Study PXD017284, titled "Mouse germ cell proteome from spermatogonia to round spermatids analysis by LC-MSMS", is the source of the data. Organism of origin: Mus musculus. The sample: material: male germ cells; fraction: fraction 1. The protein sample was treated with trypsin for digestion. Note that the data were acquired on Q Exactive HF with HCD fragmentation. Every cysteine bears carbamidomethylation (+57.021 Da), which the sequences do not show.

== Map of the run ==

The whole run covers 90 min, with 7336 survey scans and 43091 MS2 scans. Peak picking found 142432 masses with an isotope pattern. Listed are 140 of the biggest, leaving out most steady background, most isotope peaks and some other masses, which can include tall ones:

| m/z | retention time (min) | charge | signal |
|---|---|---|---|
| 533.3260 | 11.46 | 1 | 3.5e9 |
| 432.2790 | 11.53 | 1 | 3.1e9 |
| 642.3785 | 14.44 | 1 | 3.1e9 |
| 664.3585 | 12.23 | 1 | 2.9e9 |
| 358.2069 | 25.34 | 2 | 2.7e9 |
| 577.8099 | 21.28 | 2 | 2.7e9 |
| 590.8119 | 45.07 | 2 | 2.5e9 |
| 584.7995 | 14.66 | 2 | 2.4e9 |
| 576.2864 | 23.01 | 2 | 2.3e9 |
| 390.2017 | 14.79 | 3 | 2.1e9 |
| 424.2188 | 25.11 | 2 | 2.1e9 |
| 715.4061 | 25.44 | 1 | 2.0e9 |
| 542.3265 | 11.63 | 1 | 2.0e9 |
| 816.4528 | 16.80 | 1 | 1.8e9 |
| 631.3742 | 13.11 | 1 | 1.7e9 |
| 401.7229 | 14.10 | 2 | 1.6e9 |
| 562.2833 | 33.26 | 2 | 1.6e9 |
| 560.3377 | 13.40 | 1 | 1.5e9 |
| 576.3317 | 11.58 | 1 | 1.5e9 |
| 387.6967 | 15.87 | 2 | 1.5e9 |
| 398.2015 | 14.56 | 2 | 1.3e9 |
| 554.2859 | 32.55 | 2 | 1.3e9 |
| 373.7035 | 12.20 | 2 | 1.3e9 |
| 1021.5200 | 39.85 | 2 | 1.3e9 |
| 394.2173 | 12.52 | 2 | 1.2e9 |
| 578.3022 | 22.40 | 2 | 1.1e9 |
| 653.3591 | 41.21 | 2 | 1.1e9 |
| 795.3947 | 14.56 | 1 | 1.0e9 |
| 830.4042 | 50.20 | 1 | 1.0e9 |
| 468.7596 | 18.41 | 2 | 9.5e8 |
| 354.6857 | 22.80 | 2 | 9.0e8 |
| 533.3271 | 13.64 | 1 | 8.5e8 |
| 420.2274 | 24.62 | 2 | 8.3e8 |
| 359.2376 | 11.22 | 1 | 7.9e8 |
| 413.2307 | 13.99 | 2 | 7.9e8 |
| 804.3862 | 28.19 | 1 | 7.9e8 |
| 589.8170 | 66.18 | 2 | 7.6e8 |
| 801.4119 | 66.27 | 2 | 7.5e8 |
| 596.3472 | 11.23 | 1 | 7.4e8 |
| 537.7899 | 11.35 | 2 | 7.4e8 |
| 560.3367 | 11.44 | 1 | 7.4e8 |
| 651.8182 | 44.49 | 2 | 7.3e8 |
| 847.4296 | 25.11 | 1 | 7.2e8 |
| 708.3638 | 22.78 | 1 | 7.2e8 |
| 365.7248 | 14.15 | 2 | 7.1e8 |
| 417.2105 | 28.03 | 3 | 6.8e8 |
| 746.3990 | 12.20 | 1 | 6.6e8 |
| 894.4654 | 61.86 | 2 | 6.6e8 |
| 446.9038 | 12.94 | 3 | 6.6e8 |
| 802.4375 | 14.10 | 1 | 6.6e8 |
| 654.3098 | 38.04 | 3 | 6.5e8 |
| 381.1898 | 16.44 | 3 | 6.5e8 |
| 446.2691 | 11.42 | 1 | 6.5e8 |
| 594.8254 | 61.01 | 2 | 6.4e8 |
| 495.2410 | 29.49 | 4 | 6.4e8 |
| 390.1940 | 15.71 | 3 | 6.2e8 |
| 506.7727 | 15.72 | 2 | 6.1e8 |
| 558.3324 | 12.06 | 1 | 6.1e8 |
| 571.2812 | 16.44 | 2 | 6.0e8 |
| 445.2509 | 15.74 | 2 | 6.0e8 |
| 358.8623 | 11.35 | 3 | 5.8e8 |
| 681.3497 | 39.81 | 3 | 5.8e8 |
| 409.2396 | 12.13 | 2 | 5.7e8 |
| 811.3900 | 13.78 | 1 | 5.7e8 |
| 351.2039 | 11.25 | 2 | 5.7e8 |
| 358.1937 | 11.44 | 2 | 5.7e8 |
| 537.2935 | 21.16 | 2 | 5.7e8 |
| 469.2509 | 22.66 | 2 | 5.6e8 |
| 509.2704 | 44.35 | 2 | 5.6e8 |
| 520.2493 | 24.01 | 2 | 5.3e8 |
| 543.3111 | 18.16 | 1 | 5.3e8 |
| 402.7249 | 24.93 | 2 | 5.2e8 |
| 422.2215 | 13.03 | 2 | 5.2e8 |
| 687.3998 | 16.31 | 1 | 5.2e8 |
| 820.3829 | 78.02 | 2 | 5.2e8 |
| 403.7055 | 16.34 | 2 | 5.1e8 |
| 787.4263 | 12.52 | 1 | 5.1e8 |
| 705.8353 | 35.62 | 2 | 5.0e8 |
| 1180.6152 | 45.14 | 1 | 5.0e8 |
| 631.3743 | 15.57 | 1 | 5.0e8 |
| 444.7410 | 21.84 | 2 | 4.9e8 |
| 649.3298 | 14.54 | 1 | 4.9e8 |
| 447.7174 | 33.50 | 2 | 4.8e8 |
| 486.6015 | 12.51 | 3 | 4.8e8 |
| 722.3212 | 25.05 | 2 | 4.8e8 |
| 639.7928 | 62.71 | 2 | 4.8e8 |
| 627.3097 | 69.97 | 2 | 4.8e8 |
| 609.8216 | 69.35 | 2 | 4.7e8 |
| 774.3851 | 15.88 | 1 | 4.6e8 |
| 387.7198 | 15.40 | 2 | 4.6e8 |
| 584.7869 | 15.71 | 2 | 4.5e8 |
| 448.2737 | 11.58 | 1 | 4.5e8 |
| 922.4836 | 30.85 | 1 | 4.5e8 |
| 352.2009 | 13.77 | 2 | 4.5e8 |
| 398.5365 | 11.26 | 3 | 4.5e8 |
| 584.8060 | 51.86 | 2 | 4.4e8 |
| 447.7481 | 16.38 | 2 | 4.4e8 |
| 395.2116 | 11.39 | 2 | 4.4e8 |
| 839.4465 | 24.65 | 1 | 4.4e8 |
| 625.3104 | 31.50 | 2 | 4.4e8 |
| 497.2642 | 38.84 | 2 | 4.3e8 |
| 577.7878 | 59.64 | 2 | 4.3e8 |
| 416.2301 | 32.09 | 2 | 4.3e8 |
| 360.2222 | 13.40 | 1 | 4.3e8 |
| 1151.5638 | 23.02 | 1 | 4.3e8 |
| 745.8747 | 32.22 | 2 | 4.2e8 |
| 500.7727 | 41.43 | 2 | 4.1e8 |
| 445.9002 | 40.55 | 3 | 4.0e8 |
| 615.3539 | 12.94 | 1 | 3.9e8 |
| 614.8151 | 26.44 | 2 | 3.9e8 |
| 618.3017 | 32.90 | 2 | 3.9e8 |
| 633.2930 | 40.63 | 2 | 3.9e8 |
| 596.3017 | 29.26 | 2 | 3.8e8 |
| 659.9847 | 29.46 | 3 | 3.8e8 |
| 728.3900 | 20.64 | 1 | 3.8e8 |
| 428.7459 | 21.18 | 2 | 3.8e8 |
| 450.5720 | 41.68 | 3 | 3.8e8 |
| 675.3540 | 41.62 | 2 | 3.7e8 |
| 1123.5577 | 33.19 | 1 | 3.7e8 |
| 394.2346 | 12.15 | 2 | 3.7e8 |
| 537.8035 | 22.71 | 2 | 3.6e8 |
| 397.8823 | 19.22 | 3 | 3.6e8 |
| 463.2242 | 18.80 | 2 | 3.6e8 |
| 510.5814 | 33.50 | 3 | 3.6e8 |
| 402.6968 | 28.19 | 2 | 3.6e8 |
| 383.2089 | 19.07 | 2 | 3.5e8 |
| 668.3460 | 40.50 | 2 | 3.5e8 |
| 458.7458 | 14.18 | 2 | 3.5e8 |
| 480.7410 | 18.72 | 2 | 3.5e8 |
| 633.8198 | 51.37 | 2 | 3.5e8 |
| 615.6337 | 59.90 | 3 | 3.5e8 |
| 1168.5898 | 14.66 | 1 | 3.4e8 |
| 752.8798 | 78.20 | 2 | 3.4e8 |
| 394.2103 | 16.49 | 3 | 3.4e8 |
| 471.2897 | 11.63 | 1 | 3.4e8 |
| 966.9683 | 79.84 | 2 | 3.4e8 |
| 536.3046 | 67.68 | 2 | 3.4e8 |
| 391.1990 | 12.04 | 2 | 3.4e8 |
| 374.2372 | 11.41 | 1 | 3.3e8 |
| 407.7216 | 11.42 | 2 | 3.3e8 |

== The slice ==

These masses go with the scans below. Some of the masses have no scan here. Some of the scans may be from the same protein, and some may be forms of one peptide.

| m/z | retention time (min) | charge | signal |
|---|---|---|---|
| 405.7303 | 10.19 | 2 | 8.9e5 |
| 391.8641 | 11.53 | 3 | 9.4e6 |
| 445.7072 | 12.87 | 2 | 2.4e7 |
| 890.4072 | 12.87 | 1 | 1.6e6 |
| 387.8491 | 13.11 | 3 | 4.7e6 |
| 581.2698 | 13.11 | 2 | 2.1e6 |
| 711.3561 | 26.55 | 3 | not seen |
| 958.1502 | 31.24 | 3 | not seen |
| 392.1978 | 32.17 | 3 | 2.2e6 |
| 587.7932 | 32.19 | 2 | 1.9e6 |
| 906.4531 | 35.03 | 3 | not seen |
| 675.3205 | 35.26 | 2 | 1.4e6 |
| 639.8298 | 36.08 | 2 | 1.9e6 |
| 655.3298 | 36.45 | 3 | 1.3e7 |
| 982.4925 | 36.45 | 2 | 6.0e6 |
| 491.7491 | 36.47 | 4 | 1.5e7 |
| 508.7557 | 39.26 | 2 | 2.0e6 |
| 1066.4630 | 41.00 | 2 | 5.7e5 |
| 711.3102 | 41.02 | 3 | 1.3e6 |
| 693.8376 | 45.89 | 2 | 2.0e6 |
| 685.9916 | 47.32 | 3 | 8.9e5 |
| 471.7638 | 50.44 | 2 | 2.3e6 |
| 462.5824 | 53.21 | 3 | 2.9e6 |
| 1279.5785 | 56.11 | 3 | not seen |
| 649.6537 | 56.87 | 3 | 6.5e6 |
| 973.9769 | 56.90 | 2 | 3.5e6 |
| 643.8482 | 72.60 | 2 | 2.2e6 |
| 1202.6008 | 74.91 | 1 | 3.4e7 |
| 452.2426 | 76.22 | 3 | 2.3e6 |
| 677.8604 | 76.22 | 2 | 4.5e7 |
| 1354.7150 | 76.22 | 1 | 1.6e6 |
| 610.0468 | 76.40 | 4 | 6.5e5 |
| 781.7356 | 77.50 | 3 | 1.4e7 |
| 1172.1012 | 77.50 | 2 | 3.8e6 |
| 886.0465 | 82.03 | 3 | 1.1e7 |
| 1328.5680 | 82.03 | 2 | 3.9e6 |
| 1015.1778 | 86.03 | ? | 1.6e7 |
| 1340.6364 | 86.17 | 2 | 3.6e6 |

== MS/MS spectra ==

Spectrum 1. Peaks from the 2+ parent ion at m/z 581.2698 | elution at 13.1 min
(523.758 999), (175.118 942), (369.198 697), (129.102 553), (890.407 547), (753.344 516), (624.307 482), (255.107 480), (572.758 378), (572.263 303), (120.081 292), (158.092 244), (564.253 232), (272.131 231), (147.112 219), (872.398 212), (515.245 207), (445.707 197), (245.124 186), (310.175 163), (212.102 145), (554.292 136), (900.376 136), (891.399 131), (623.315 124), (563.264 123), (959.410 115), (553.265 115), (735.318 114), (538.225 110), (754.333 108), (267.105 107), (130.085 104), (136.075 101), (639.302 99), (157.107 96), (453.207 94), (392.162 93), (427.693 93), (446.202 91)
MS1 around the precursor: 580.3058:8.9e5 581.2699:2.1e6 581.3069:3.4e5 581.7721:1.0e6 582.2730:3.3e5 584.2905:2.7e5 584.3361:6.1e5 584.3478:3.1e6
Possible identities:
1. DRHEASGFSR [99%]
Ions assigned:
ion	m/z
immonium F	120.081
y1-18	157.107
y1-17	158.092
y1	175.118
y2-17	245.124
b2-17	255.107
int(HE)	267.105
b2	272.131
b3-17	392.162
y8(2+)	445.707
y9-17(2+)	515.245
y9(2+)	523.758
y5	553.265
parent-18(2+)	572.263
parent-17(2+)	572.758
y6	624.307
b7-18	735.318
y7	753.344
y8-18	872.398
y8	890.407

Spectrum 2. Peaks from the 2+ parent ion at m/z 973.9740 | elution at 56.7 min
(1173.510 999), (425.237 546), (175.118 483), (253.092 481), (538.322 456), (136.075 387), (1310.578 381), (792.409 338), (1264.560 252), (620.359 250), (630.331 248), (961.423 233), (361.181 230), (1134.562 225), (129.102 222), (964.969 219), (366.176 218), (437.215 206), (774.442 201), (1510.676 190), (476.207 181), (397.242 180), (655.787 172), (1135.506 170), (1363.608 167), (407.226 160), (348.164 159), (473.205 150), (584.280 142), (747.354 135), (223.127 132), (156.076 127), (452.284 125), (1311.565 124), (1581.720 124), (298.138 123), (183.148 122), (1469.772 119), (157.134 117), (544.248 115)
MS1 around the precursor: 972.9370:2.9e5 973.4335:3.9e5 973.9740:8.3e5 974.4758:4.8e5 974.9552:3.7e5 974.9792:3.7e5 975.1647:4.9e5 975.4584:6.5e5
Possible identities:
1. [Gln->pyro-Glu]-QLSILVHPDKNQDDADR [99%]
Ions assigned:
ion	m/z
y1	175.118
y3	361.181
a4	397.242
b4-18	407.226
b4	425.237
y4	476.207
b5	538.322
b6-17	620.359
y11(2+)	655.787
b7	774.442
y8	961.423
parent-18(2+)	964.969
y10	1173.510

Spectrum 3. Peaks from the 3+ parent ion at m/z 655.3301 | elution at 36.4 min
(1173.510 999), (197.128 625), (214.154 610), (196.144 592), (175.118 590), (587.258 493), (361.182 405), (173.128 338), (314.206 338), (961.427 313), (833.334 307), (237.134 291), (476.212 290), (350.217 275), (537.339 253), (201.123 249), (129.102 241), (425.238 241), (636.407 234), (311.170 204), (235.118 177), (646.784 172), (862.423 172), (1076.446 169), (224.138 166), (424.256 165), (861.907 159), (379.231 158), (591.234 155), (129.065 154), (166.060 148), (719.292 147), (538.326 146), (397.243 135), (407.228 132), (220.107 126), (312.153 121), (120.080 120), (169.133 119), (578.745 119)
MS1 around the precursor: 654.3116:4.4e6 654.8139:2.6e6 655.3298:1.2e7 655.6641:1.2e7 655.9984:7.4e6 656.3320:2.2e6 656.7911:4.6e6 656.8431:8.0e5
Against scan 2, this peptide measures about 17.04 Da heavier. The peaks in common include that scan's y1, y3, y4, y8 and y10.
Possible identities:
1. QLSILVHPDKNQDDADR [99%]
Ions assigned:
ion	m/z
int(LS-28)	173.128
y1	175.118
int(LS)	201.123
a2	214.154
b2-18	224.138
int(HP)	235.118
int(VH)	237.134
b3-18	311.170
b3-17	312.153
int(LSI)	314.206
int(LVH)	350.217
y3	361.182
b4-18	424.256
b4-17	425.238
y4	476.212
b5-18	537.339
b5-17	538.326
y10-17(2+)	578.745
y10(2+)	587.258
y5	591.234
b6-18	636.407
y11-18(2+)	646.784
y6	719.292
y7	833.334
y8	961.427
y9	1076.446
y10	1173.510

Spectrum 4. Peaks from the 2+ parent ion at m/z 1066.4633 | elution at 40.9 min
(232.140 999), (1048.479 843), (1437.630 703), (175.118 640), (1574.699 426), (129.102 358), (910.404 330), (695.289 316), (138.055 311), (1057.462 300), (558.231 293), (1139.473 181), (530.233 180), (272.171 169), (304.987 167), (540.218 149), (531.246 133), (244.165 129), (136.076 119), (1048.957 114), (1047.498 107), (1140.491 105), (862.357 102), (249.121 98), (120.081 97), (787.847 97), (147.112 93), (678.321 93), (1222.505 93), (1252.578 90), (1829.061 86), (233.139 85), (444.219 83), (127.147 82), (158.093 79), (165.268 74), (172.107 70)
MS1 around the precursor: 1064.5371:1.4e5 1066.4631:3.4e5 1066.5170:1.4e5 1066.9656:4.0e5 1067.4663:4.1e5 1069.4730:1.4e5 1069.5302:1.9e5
Possible identities:
1. EFSGHHGQINDMTFSPDGR [99%]
Ions assigned:
ion	m/z
immonium F	120.081
y1-17	158.093
y1	175.118
y2	232.140
a2	249.121
y4	444.219
a5	530.233
y5	531.246
b5-18	540.218
b5	558.231
y6	678.321
b6	695.289
y14(2+)	787.847
b8-18	862.357
y8	910.404
parent-18(2+)	1057.462
y10	1139.473
b11	1222.505
y11	1252.578
y13	1437.630
y14	1574.699

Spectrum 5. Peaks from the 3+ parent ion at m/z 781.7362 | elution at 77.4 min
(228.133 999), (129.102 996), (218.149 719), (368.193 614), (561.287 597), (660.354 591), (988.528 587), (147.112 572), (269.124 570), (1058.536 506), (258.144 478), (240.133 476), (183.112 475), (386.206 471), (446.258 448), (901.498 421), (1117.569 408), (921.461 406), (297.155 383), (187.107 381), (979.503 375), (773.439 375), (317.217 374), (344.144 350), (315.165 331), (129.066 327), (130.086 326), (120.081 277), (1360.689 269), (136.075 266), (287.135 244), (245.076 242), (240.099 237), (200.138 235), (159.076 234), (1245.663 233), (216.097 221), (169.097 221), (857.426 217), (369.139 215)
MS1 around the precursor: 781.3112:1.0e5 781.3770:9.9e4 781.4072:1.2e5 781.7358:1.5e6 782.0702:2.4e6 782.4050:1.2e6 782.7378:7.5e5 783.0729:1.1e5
Possible identities:
1. GAVSAVQQELDKESGALVDEVAK [99%]
Ions assigned:
ion	m/z
b2	129.066
y1-18	129.102
y1-17	130.086
y1	147.112
int(SA)	159.076
int(VS-18)	169.097
int(VS)	187.107
a3	200.138
int(SGA)	216.097
y2	218.149
b3	228.133
int(KE-18)	240.133
int(DE)	245.076
int(KE)	258.144
b4-18	297.155
b4	315.165
y3	317.217
int(VDE)	344.144
b5-18	368.193
b5	386.206
y4	446.258
y5	561.287
y6	660.354
y7	773.439
y16-17(2+)	857.426
y9	901.498
y17-17(2+)	921.461
y18(2+)	979.503
y10	988.528
y20(2+)	1058.536
y11	1117.569
y12	1245.663
y13	1360.689

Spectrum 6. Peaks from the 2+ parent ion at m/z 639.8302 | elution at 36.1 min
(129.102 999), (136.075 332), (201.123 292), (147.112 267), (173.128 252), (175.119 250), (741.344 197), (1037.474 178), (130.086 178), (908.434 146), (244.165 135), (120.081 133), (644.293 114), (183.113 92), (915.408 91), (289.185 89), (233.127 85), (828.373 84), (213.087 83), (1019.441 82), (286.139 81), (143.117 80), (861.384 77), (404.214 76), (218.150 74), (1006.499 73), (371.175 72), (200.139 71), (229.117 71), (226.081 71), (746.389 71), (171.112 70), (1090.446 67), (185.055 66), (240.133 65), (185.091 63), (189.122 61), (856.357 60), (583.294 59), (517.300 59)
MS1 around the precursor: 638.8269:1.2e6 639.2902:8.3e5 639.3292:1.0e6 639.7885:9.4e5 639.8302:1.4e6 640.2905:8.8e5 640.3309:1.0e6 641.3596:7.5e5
Possible identities:
1. IKEFEDIDAAK [99%]
Ions assigned:
ion	m/z
immonium F	120.081
y1-18	129.102
y1-17	130.086
y1	147.112
y2-18	200.139
y2-17	201.123
y2	218.150
y3	289.185
y4	404.214
y5	517.300
y10(2+)	583.294
y8	908.434
y9	1037.474
Further peaks fit a co-eluting peptide: ETENQGLDISSPGMSGHR [z=3] - y1 175.119, y6 644.293, y7 741.344, y8 828.373, y9 915.408

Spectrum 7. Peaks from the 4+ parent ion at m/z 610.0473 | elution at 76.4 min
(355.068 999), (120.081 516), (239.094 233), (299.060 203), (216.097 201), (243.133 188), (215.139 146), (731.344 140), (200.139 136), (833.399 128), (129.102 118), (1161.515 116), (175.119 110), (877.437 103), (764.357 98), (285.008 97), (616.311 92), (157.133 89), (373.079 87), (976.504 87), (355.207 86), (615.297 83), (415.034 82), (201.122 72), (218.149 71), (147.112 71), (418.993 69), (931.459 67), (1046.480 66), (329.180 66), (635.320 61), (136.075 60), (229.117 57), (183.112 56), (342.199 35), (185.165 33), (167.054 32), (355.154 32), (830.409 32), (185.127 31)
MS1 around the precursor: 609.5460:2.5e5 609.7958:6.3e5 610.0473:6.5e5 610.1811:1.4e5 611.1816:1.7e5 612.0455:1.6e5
Possible identities: unknown

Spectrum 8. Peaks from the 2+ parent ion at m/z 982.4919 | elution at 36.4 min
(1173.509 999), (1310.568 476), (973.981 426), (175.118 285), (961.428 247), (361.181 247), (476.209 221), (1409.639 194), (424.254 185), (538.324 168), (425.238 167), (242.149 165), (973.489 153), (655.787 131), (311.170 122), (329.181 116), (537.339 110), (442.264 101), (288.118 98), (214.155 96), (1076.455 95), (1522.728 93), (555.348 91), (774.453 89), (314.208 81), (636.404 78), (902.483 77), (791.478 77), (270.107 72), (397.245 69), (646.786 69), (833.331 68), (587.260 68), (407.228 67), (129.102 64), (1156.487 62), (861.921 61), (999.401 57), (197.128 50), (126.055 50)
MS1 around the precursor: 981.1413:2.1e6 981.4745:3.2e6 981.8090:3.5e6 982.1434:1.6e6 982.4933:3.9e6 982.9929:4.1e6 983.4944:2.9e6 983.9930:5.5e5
The same neutral mass as scan 3, in a different charge state and at about the same time. Shared peaks include that scan's y1, y3, y4, y7, y8, y9, y10 and y10(2+).
Possible identities:
1. QLSILVHPDKNQDDADR [99%]
Ions assigned:
ion	m/z
y1	175.118
a2	214.155
b2	242.149
b3-18	311.170
int(LSI)	314.208
b3	329.181
y3	361.181
b4-18	424.254
b4-17	425.238
b4	442.264
y4	476.209
b5-18	537.339
b5-17	538.324
b5	555.348
y10(2+)	587.260
b6-18	636.404
y11-18(2+)	646.786
y11(2+)	655.787
b7-17	774.453
b7	791.478
y7	833.331
y15(2+)	861.921
y8	961.428
parent-18(2+)	973.489
parent-17(2+)	973.981
y9	1076.455
y10-17	1156.487
y10	1173.509
y11	1310.568
y12	1409.639
y13	1522.728

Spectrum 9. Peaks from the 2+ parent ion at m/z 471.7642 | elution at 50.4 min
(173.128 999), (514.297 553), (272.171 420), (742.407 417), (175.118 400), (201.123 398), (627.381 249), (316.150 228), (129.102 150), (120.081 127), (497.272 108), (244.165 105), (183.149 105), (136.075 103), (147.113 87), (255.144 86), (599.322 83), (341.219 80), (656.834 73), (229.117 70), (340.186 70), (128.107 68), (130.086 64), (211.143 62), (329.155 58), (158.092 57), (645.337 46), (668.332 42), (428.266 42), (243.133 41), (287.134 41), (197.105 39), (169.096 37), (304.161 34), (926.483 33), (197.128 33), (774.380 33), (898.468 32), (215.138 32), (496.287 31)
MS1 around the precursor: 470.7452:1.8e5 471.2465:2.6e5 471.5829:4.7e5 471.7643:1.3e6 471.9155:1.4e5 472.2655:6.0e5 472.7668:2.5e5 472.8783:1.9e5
Possible identities:
1. SIDIPLER [99%]
Ions assigned:
ion	m/z
y1-17	158.092
a2	173.128
y1	175.118
int(IP-28)	183.149
b2	201.123
int(IP)	211.143
int(LE-28)	215.138
int(ID)	229.117
int(LE)	243.133
y2-17	287.134
y2	304.161
b3	316.150
int(PLE)	340.186
y4-18	496.287
y4-17	497.272
y4	514.297
y5	627.381
y6	742.407

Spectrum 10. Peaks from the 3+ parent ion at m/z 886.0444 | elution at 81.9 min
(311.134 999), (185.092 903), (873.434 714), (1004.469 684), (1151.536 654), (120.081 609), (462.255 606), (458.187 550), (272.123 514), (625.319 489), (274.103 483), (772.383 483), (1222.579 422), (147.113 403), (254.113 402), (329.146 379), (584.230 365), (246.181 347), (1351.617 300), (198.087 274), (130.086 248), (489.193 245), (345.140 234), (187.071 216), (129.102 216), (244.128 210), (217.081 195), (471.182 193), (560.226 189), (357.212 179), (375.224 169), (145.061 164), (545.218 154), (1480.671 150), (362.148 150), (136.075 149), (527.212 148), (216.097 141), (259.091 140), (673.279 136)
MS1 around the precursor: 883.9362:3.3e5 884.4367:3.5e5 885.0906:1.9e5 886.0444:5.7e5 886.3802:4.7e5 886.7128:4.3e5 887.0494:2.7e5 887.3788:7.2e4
Possible identities:
1. [Acetyl]-AASGESGASGGGGSTEEAFMTFYSEVK [99%]
Ions assigned:
ion	m/z
immonium F	120.081
y1-18	129.102
y1-17	130.086
immonium Y	136.075
int(SG)	145.061
y1	147.113
b2	185.092
int(GE)	187.071
int(ASG-18)	198.087
int(ASG)	216.097
int(ES)	217.081
a3	244.128
y2	246.181
b3-18	254.113
int(EE)	259.091
b3	272.123
int(SGE)	274.103
b4-18	311.134
b4	329.146
int(ASGE)	345.140
y3-18	357.212
y3	375.224
b5	458.187
y4	462.255
b6-18	527.212
b6	545.218
b7-18	584.230
y5	625.319
b8	673.279
y6	772.383
y7	873.434
y8	1004.469
y9	1151.536
y10	1222.579
y11	1351.617
y12	1480.671

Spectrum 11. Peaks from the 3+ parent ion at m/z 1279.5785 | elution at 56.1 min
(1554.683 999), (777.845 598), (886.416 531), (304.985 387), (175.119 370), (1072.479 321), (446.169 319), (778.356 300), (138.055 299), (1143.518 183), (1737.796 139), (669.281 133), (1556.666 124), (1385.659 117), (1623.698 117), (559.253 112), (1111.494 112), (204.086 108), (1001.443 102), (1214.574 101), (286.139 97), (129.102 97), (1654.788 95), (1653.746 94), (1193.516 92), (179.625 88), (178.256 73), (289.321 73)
Possible identities:
1. ELSSGQDVAHSPQESALCGLDVPGGEAAADGGHCLSQK with an M+2 precursor [60%]
Ions assigned:
ion	m/z
y1-18	129.102
int(DVA)	286.139
int(CGLD)	446.169
y16(2+)	777.845
y8	886.416
y9	1001.443
y10	1072.479
b11	1111.494
y11	1143.518
y12	1214.574
y16	1554.683
b16	1623.698
y17	1653.746

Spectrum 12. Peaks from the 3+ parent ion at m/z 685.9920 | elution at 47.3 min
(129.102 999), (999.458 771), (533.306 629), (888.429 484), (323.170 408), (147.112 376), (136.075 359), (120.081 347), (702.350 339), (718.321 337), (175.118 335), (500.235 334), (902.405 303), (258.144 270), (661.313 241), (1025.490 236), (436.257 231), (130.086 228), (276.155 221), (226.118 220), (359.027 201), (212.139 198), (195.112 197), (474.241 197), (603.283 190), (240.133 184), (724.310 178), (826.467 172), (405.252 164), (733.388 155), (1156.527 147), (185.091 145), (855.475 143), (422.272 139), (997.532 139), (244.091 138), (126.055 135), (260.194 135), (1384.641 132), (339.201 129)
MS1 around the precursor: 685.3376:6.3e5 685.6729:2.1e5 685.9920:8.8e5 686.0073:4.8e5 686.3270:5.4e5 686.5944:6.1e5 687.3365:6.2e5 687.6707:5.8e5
Possible identities:
1. KEAGDAVVEMHWVEGQNR with an M+1 precursor [99%]
Ions assigned:
ion	m/z
y1	175.118
b4-17(2+)	185.091
b2-18	240.133
int(AGD)	244.091
b2	258.144
y4	474.241
y5	603.283
y6	702.350
y7	888.429
y8	1025.490
y9	1156.527
y11	1384.641

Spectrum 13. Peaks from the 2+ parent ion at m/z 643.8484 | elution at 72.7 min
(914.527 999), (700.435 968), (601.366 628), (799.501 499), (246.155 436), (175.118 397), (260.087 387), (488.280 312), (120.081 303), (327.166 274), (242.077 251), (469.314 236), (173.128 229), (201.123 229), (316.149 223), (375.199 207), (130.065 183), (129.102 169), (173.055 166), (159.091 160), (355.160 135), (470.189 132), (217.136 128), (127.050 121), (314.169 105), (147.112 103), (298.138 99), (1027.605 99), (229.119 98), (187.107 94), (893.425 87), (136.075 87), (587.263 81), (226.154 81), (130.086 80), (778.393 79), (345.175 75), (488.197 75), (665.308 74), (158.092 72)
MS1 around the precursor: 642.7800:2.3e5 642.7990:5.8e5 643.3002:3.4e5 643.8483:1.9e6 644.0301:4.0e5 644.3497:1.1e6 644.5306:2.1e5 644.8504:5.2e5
Possible identities:
1. GDSLDVVLLEAR [99%]
Ions assigned:
ion	m/z
y1-17	158.092
b2	173.055
int(SL-28)	173.128
y1	175.118
int(SL)	201.123
int(LD)	229.119
b3-18	242.077
y2	246.155
b3	260.087
int(DSL-18)	298.138
int(DVV)	314.169
int(DSL)	316.149
b4-18	355.160
y3	375.199
b5-18	470.189
b5	488.197
y4	488.280
b6	587.263
y5	601.366
y6	700.435
y7	799.501
y8	914.527
y9	1027.605

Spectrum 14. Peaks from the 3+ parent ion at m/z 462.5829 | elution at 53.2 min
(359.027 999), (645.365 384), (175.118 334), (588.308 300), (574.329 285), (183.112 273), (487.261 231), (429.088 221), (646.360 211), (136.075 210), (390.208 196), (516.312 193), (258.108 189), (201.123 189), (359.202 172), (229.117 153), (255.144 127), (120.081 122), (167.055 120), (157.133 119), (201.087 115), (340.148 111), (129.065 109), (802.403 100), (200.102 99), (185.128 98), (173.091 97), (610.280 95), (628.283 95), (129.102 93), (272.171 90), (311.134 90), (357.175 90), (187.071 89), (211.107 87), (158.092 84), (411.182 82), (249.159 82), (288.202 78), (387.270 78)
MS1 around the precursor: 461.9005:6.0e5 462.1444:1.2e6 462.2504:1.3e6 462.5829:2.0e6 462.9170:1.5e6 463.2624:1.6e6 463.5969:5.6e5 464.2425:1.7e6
Possible identities:
1. EVEAQALALATNR [99%]
Ions assigned:
ion	m/z
y1-17	158.092
y1	175.118
a2	201.123
b2-18	211.107
b2	229.117
b3-18	340.148
y3	390.208
b4-18	411.182
y5	574.329
b6-18	610.280
y6	645.365

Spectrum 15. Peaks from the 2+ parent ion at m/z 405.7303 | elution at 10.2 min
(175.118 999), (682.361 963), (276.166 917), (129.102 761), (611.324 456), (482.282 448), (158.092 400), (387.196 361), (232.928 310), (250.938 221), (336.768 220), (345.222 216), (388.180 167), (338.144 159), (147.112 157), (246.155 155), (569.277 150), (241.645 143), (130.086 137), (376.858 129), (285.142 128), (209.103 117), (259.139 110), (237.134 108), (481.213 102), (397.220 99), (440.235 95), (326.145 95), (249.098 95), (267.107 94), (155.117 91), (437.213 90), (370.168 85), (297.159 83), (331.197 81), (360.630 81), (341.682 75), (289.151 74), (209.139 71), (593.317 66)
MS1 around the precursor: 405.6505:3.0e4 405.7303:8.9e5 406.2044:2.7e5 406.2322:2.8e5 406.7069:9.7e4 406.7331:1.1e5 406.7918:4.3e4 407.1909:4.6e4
Possible identities:
1. KAEHVAR [99%]
Ions assigned:
ion	m/z
y1-17	158.092
y1	175.118
int(HV-28)	209.139
int(HV)	237.134
y4(2+)	241.645
y2	246.155
int(EH-18)	249.098
int(EH)	267.107
y5-18(2+)	297.159
int(AEH)	338.144
y6(2+)	341.682
y3	345.222
parent-17(2+)	397.220
int(AEHV)	437.213
y4	482.282
y5-18	593.317
y5	611.324
y6	682.361

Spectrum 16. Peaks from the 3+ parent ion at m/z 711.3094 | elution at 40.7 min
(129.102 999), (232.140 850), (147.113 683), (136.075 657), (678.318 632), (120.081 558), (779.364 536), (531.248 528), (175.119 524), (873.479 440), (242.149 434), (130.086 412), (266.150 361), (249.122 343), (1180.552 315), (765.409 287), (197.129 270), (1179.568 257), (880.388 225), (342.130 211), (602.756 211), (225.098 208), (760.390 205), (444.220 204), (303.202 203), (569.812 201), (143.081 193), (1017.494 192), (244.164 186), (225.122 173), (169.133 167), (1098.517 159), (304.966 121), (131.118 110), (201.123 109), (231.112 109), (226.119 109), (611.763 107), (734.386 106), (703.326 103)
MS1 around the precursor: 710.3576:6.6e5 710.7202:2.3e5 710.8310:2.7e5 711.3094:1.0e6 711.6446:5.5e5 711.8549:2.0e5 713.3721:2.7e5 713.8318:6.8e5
Same neutral mass as scan 4, in a different charge state and at about the same time. Shared peaks include scan 4's y1, y2, y4, y5 and y6.
Possible identities:
1. EFSGHHGQINDMTFSPDGR [90%]
Ions assigned:
ion	m/z
immonium F	120.081
y1	175.119
y2	232.140
a2	249.122
y4	444.220
y5	531.248
b11-18(2+)	602.756
b11(2+)	611.763
y6	678.318
y7	779.364

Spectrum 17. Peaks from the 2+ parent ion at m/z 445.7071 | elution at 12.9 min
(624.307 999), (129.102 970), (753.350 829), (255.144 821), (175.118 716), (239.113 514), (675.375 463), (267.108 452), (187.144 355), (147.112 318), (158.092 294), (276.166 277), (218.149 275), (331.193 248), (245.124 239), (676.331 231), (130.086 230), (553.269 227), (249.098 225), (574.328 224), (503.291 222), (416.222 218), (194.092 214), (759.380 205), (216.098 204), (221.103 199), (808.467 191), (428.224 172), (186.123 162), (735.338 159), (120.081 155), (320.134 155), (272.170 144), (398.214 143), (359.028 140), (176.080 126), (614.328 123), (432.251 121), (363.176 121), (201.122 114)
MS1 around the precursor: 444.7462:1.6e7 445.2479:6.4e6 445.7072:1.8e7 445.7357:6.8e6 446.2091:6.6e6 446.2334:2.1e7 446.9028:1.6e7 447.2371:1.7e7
Against scan 1, this peptide measures about 271.13 Da lighter. Recurring here: scan 1's y1, y5, y6 and y7.
Possible identities:
1. HEASGFSR [99%]
Ions assigned:
ion	m/z
immonium F	120.081
y1-17	158.092
y1	175.118
int(ASG)	216.098
a2	239.113
y2-17	245.124
b2-18	249.098
b2	267.108
b3-18	320.134
y5	553.269
y6	624.307
y7-18	735.338
y7	753.350

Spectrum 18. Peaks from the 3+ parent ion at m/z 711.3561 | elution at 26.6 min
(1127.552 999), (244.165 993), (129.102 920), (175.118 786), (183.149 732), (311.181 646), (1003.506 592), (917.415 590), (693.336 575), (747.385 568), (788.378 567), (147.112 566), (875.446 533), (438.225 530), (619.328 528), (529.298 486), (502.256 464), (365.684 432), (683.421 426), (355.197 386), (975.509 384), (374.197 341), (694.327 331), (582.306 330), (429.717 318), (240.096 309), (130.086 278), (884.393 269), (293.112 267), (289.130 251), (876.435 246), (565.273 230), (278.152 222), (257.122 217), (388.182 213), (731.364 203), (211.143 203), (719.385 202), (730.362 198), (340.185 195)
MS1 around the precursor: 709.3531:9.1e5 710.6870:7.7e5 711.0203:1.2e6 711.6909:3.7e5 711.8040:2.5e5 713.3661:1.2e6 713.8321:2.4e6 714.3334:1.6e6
Possible identities:
1. [Gln->pyro-Glu]-QASHIVQQAQREQDHFVK [50%]
Ions assigned:
ion	m/z
y1-18	129.102
y1-17	130.086
y1	147.112
b7-17(2+)	365.684
b7(2+)	374.197
b8-17(2+)	429.717
b8(2+)	438.225
b6	619.328
a7	719.385
b7-17	730.362
b7	747.385
b8	875.446
y16(2+)	975.509

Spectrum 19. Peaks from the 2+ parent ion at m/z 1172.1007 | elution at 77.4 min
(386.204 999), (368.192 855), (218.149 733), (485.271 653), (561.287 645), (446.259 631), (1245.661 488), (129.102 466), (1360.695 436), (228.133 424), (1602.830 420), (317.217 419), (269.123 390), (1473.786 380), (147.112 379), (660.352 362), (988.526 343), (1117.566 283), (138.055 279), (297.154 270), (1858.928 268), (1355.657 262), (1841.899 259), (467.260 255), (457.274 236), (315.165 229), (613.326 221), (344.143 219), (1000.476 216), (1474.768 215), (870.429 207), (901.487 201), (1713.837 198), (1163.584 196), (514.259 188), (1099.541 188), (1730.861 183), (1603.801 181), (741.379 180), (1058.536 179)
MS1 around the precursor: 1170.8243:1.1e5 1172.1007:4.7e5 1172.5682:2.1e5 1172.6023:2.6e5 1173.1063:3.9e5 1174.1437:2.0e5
Same neutral mass as scan 5, in a different charge state and at about the same time. The peaks in common include scan 5's y5, y6, y9, y10, y11, y12, y13 and y20(2+).
Possible identities:
1. GAVSAVQQELDKESGALVDEVAK [99%]
Ions assigned:
ion	m/z
y1-18	129.102
y1	147.112
y2	218.149
b3	228.133
b4-18	297.154
b4	315.165
y3	317.217
int(VDE)	344.143
b5-18	368.192
b5	386.204
y4	446.259
a6	457.274
b6-18	467.260
b6	485.271
y5	561.287
b7	613.326
y6	660.352
b8	741.379
b9	870.429
y9	901.487
y10	988.526
y20(2+)	1058.536
y11	1117.566
parent-17(2+)	1163.584
y12	1245.661
b13	1355.657
y13	1360.695
y14	1473.786
y15	1602.830
y16-17	1713.837
y16	1730.861
y17-17	1841.899
y17	1858.928

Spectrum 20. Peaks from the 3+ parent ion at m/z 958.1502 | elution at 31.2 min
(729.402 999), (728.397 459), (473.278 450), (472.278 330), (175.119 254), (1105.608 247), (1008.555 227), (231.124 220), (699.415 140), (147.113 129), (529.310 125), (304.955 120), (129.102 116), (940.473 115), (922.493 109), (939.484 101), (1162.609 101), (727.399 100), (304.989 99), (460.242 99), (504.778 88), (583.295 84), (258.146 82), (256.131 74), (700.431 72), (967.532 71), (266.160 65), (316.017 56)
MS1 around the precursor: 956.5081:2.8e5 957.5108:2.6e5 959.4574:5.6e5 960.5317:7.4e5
Possible identities:
1. KHLTTVEGTPGTTEQEGPPPDGLPEKR with an M+1 precursor [90%]
Ions assigned:
ion	m/z
y1	175.119
int(GTP)	256.131
b2	266.160
y9(2+)	504.778
y4	529.310
y6	699.415
b9	967.532
y9	1008.555
y10	1105.608
y11	1162.609

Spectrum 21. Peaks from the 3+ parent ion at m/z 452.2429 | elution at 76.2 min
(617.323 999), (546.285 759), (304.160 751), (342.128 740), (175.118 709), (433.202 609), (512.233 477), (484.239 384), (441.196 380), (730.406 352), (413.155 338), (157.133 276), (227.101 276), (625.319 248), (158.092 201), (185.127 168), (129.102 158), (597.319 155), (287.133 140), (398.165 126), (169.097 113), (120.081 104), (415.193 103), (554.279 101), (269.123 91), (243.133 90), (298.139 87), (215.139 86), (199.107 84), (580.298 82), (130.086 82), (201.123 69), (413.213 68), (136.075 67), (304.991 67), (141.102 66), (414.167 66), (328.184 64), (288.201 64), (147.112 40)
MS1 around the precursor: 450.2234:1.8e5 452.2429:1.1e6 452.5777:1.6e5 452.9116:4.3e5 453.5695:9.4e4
Possible identities:
1. APEDVILALEER [99%]
Ions assigned:
ion	m/z
a2	141.102
int(LA-28)	157.133
y1-17	158.092
b2	169.097
y1	175.118
int(LA)	185.127
int(PE-28)	199.107
int(LE-28)	215.139
int(PE)	227.101
int(LE)	243.133
y2-17	287.133
b3	298.139
y2	304.160
int(DVI)	328.184
int(PED)	342.128
y3-18	415.193
y3	433.202
int(PEDV)	441.196
a5	484.239
b5	512.233
y4	546.285
int(PEDVI)	554.279
a6	597.319
y5	617.323
b6	625.319
y6	730.406

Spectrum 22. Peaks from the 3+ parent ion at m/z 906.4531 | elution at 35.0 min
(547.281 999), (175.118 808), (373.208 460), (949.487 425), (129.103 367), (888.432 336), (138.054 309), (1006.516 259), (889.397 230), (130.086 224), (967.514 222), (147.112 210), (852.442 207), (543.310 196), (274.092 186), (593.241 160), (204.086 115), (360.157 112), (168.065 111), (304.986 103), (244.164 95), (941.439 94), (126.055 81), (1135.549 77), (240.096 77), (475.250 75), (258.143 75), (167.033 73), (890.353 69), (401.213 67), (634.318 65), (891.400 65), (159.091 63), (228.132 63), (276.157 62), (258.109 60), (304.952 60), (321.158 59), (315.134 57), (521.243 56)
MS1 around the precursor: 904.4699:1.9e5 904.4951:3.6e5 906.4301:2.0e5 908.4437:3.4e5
Possible identities:
1. KHLTTVEGTPGTTEQEGPPPDGLPEK with an M+2 precursor [90%]
Ions assigned:
ion	m/z
y1-18	129.103
y1-17	130.086
y1	147.112
y2-18	258.143
y2	276.157
y6-17(2+)	321.158
y3	373.208
y9(2+)	475.250
y5	543.310
y8	852.442
y9	949.487
b9	967.514
y10	1006.516
y11	1135.549

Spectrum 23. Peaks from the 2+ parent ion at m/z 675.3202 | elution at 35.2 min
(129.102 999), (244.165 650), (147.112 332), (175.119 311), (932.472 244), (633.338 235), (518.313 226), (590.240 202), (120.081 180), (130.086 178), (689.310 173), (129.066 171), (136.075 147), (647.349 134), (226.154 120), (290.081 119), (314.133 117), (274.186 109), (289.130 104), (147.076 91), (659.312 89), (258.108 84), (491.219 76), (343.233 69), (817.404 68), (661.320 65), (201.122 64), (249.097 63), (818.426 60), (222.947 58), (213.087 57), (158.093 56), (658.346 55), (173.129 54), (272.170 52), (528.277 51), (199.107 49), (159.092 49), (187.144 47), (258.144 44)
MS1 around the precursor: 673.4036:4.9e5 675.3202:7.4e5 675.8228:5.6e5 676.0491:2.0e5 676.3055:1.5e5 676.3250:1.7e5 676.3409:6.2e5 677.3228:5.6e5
Possible identities:
1. ECKPTDFEVPK [99%]
Ions assigned:
ion	m/z
immonium F	120.081
y1-18	129.102
y1-17	130.086
y1	147.112
y2-18	226.154
y2	244.165
b2	290.081
int(PTD)	314.133
y3	343.233
int(PTDFE)	590.240
int(PTDFEV)	689.310
y7-18	817.404
y8	932.472

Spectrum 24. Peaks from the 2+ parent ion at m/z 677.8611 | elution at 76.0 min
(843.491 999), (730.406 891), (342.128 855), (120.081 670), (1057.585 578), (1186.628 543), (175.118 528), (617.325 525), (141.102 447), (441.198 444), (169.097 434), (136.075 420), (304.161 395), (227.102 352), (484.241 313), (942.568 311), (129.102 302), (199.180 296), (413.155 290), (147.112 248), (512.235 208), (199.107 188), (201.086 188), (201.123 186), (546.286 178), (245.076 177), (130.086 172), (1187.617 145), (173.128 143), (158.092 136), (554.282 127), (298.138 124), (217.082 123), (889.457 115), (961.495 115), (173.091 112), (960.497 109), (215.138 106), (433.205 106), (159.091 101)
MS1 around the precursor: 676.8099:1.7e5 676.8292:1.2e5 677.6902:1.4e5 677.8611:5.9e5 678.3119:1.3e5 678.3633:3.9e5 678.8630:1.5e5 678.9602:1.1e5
Same neutral mass as scan 21, at another charge and at about the same time. The peaks in common include scan 21's b3, b5, y1, y2, y3, y4, y5 and y6.
Possible identities:
1. APEDVILALEER [99%]
Ions assigned:
ion	m/z
a2	141.102
y1-17	158.092
b2	169.097
y1	175.118
int(PE-28)	199.107
int(ED-28)	217.082
int(PE)	227.102
int(ED)	245.076
b3	298.138
y2	304.161
int(PED)	342.128
y3	433.205
int(PEDV)	441.198
a5	484.241
b5	512.235
y4	546.286
int(PEDVI)	554.282
y5	617.325
y6	730.406
y7	843.491
y8	942.568
y9	1057.585
y10	1186.628

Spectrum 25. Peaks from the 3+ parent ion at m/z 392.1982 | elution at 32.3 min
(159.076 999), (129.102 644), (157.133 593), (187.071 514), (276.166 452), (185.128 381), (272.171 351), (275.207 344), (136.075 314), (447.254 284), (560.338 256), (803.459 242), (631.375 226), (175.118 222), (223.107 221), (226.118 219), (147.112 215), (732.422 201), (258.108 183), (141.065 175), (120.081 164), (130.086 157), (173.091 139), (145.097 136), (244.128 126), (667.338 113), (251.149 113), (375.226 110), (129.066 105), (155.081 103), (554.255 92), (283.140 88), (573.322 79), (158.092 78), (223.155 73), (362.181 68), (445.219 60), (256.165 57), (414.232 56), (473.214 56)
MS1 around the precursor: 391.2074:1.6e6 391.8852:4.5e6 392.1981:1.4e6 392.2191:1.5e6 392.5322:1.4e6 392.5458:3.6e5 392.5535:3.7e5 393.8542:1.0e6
Possible identities:
1. EQLHLYDTR [98%]
Ions assigned:
ion	m/z
immonium Y	136.075
y1-17	158.092
y1	175.118
b2	258.108
y2	276.166
y4	554.255
y5	667.338
Further peaks fit a co-eluting peptide: DAALATALGDKK [z=3] - y1 147.112, b2 187.071, y2 275.207, y4 447.254, y5 560.338, y6 631.375, y7 732.422, y8 803.459

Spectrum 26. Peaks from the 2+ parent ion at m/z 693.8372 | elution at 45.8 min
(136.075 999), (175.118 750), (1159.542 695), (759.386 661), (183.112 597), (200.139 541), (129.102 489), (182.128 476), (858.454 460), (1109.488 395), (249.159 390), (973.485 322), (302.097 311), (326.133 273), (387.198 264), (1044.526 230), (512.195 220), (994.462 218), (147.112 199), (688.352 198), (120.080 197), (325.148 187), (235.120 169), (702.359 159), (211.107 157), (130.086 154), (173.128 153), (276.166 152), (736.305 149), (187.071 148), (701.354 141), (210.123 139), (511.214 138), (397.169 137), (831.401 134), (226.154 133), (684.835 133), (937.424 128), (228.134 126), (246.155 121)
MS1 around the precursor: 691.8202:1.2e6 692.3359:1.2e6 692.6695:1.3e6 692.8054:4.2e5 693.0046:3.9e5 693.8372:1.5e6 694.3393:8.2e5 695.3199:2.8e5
Possible identities:
1. QVDADVAQQWAR [99%]
Ions assigned:
ion	m/z
y1	175.118
int(DA)	187.071
a2	200.139
b2-18	210.123
b2-17	211.107
b2	228.134
y2	246.155
int(DAD)	302.097
b3-18	325.148
b3-17	326.133
b4-17	397.169
b5-18	511.214
b5-17	512.195
parent-18(2+)	684.835
y5	688.352
y6	759.386
y7	858.454
b9-18	937.424
y8	973.485
y9	1044.526
y10	1159.542

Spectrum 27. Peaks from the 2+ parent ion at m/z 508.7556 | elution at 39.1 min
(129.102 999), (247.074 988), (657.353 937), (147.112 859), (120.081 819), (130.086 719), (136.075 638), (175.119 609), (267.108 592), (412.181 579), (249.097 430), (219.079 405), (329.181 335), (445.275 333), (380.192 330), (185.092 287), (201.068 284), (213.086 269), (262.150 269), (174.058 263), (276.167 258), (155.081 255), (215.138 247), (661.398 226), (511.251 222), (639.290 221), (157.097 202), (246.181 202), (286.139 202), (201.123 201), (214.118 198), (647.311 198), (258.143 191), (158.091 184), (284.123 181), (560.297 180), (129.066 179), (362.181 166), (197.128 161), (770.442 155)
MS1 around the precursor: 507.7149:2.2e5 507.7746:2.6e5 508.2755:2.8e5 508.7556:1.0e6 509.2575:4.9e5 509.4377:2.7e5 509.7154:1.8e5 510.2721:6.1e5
Possible identities:
1. MDLPDAQVK [99%]
Ions assigned:
ion	m/z
y1-18	129.102
y1-17	130.086
y1	147.112
a2	219.079
y2	246.181
b2	247.074
int(PDA)	284.123
y6(2+)	329.181
int(PDAQ)	412.181
y4	445.275
int(PDAQV)	511.251
y5	560.297
y6	657.353
y7	770.442

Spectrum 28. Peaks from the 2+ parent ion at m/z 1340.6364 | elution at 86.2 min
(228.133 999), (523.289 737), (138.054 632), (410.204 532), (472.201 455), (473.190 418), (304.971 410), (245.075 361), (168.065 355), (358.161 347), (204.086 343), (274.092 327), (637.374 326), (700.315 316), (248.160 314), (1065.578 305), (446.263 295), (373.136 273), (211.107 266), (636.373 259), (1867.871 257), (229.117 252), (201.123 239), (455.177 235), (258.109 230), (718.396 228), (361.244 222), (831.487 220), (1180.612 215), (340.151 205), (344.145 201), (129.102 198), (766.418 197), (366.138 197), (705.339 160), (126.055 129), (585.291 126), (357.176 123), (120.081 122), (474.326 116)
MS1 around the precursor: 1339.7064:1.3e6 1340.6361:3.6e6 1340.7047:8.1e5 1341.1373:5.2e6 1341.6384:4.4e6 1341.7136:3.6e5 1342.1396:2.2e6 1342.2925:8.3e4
Possible identities:
1. VQEDIDINTDDELDAYIEDLITK [99%]
Ions assigned:
ion	m/z
y1-18	129.102
b2-17	211.107
b2	228.133
y2	248.160
b3-17	340.151
int(DID)	344.145
b3	357.176
int(EDI)	358.161
y3	361.244
int(QED)	373.136
b4-17	455.177
b4	472.201
int(EDID)	473.190
y4	474.326
b5	585.291
b6	700.315
y6	718.396
y7	831.487
y9	1065.578
y10	1180.612
y16	1867.871

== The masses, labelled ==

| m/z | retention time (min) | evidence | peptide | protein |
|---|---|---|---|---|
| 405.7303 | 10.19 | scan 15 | KAEHVAR | Morc2a |
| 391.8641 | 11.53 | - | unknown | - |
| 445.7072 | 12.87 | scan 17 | HEASGFSR | Rbm17 |
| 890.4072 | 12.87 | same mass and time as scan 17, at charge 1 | HEASGFSR | Rbm17 |
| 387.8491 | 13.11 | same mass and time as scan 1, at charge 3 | DRHEASGFSR | Rbm17 |
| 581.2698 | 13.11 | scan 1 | DRHEASGFSR | Rbm17 |
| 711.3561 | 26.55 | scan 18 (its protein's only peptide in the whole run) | [Gln->pyro-Glu]-QASHIVQQAQREQDHFVK (only a guess) | Phldb2, if the peptide is right (rests on one peptide) |
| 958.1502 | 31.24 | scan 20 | KHLTTVEGTPGTTEQEGPPPDGLPEKR with an M+1 precursor | Arid1a |
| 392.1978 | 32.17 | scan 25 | EQLHLYDTR | Nkiras1 |
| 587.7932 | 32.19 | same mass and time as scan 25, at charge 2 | EQLHLYDTR | Nkiras1 |
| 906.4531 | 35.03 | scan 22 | KHLTTVEGTPGTTEQEGPPPDGLPEK with an M+2 precursor | Arid1a |
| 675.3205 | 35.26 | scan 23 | ECKPTDFEVPK | Nop9 |
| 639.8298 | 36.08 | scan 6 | IKEFEDIDAAK | Taf3 |
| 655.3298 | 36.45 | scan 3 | QLSILVHPDKNQDDADR | Dnajc8 |
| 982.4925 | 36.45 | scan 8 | QLSILVHPDKNQDDADR | Dnajc8 |
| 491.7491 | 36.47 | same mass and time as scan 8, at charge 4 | QLSILVHPDKNQDDADR | Dnajc8 |
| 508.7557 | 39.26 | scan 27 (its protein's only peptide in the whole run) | MDLPDAQVK | Gtpbp10 (rests on one peptide) |
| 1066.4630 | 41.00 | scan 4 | EFSGHHGQINDMTFSPDGR | Wdr36 |
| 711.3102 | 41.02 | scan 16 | EFSGHHGQINDMTFSPDGR | Wdr36 |
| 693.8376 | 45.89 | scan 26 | QVDADVAQQWAR | Nkiras1 |
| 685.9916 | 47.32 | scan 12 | KEAGDAVVEMHWVEGQNR with an M+1 precursor | Mettl16 |
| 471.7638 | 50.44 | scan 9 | SIDIPLER | Mettl16 (or a close relative) |
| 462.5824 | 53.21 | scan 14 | EVEAQALALATNR | Nop9 |
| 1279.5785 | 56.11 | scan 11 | ELSSGQDVAHSPQESALCGLDVPGGEAAADGGHCLSQK with an M+2 precursor (uncertain) | Mettl16, if the peptide is right |
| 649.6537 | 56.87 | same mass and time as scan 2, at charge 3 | [Gln->pyro-Glu]-QLSILVHPDKNQDDADR | Dnajc8 |
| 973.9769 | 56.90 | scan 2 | [Gln->pyro-Glu]-QLSILVHPDKNQDDADR | Dnajc8 |
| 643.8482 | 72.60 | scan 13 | GDSLDVVLLEAR | Taf3 |
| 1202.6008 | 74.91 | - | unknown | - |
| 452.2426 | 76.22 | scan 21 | APEDVILALEER | Mettl16 |
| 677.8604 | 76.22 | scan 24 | APEDVILALEER | Mettl16 |
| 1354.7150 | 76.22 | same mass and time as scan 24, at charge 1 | APEDVILALEER | Mettl16 |
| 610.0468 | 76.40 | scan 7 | unknown | - |
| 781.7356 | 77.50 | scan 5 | GAVSAVQQELDKESGALVDEVAK | Metap2 |
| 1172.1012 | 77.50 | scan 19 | GAVSAVQQELDKESGALVDEVAK | Metap2 |
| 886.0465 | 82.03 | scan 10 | [Acetyl]-AASGESGASGGGGSTEEAFMTFYSEVK | Dnajc8 |
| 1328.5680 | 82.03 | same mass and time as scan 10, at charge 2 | [Acetyl]-AASGESGASGGGGSTEEAFMTFYSEVK | Dnajc8 |
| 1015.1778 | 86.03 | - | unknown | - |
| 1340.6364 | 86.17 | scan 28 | VQEDIDINTDDELDAYIEDLITK | Morc2a |

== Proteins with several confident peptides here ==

- Scans 1 and 17: 2 peptides of Splicing factor 45 (Rbm17, Q8JZX4). These scans cover residues 140-149 of its 405 residues.
- Scans 2, 3, 8 and 10: 2 peptides of DnaJ homolog subfamily C member 8 (Dnajc8, Q6NZB0). These scans cover residues 2-28 and 79-95 of its 253 residues.
- Scans 6 and 13: 2 peptides of Transcription initiation factor TFIID subunit 3 (Taf3, Q5HZG4). These scans cover residues 202-213 and 593-603 of its 932 residues.
- Scans 9, 12, 21 and 24: 3 peptides of RNA N(6)-adenosine-methyltransferase METTL16 (Mettl16, Q9CQG2). These scans cover residues 67-74, 398-409 and 516-533 of its 553 residues. 1 of the peptides could also come from a close relative. Scan 11 may belong here too.
- Scans 14 and 23: 2 peptides of Nucleolar protein 9 (Nop9, Q8BMC4). These scans cover residues 92-104 and 241-251 of its 636 residues.
- Scans 15 and 28: 2 peptides of ATPase MORC2A (Morc2a, Q69ZX6). These scans cover residues 294-300 and 1006-1028 of its 1030 residues.
- Scans 20 and 22: 2 peptides of AT-rich interactive domain-containing protein 1A (Arid1a, A2BH40). These scans cover residues 1878-1904 of its 2283 residues.
- Scans 25 and 26: 2 peptides of NF-kappa-B inhibitor-interacting Ras-like protein 1 (Nkiras1, Q8CEC5). These scans cover residues 55-63 and 129-140 of its 192 residues.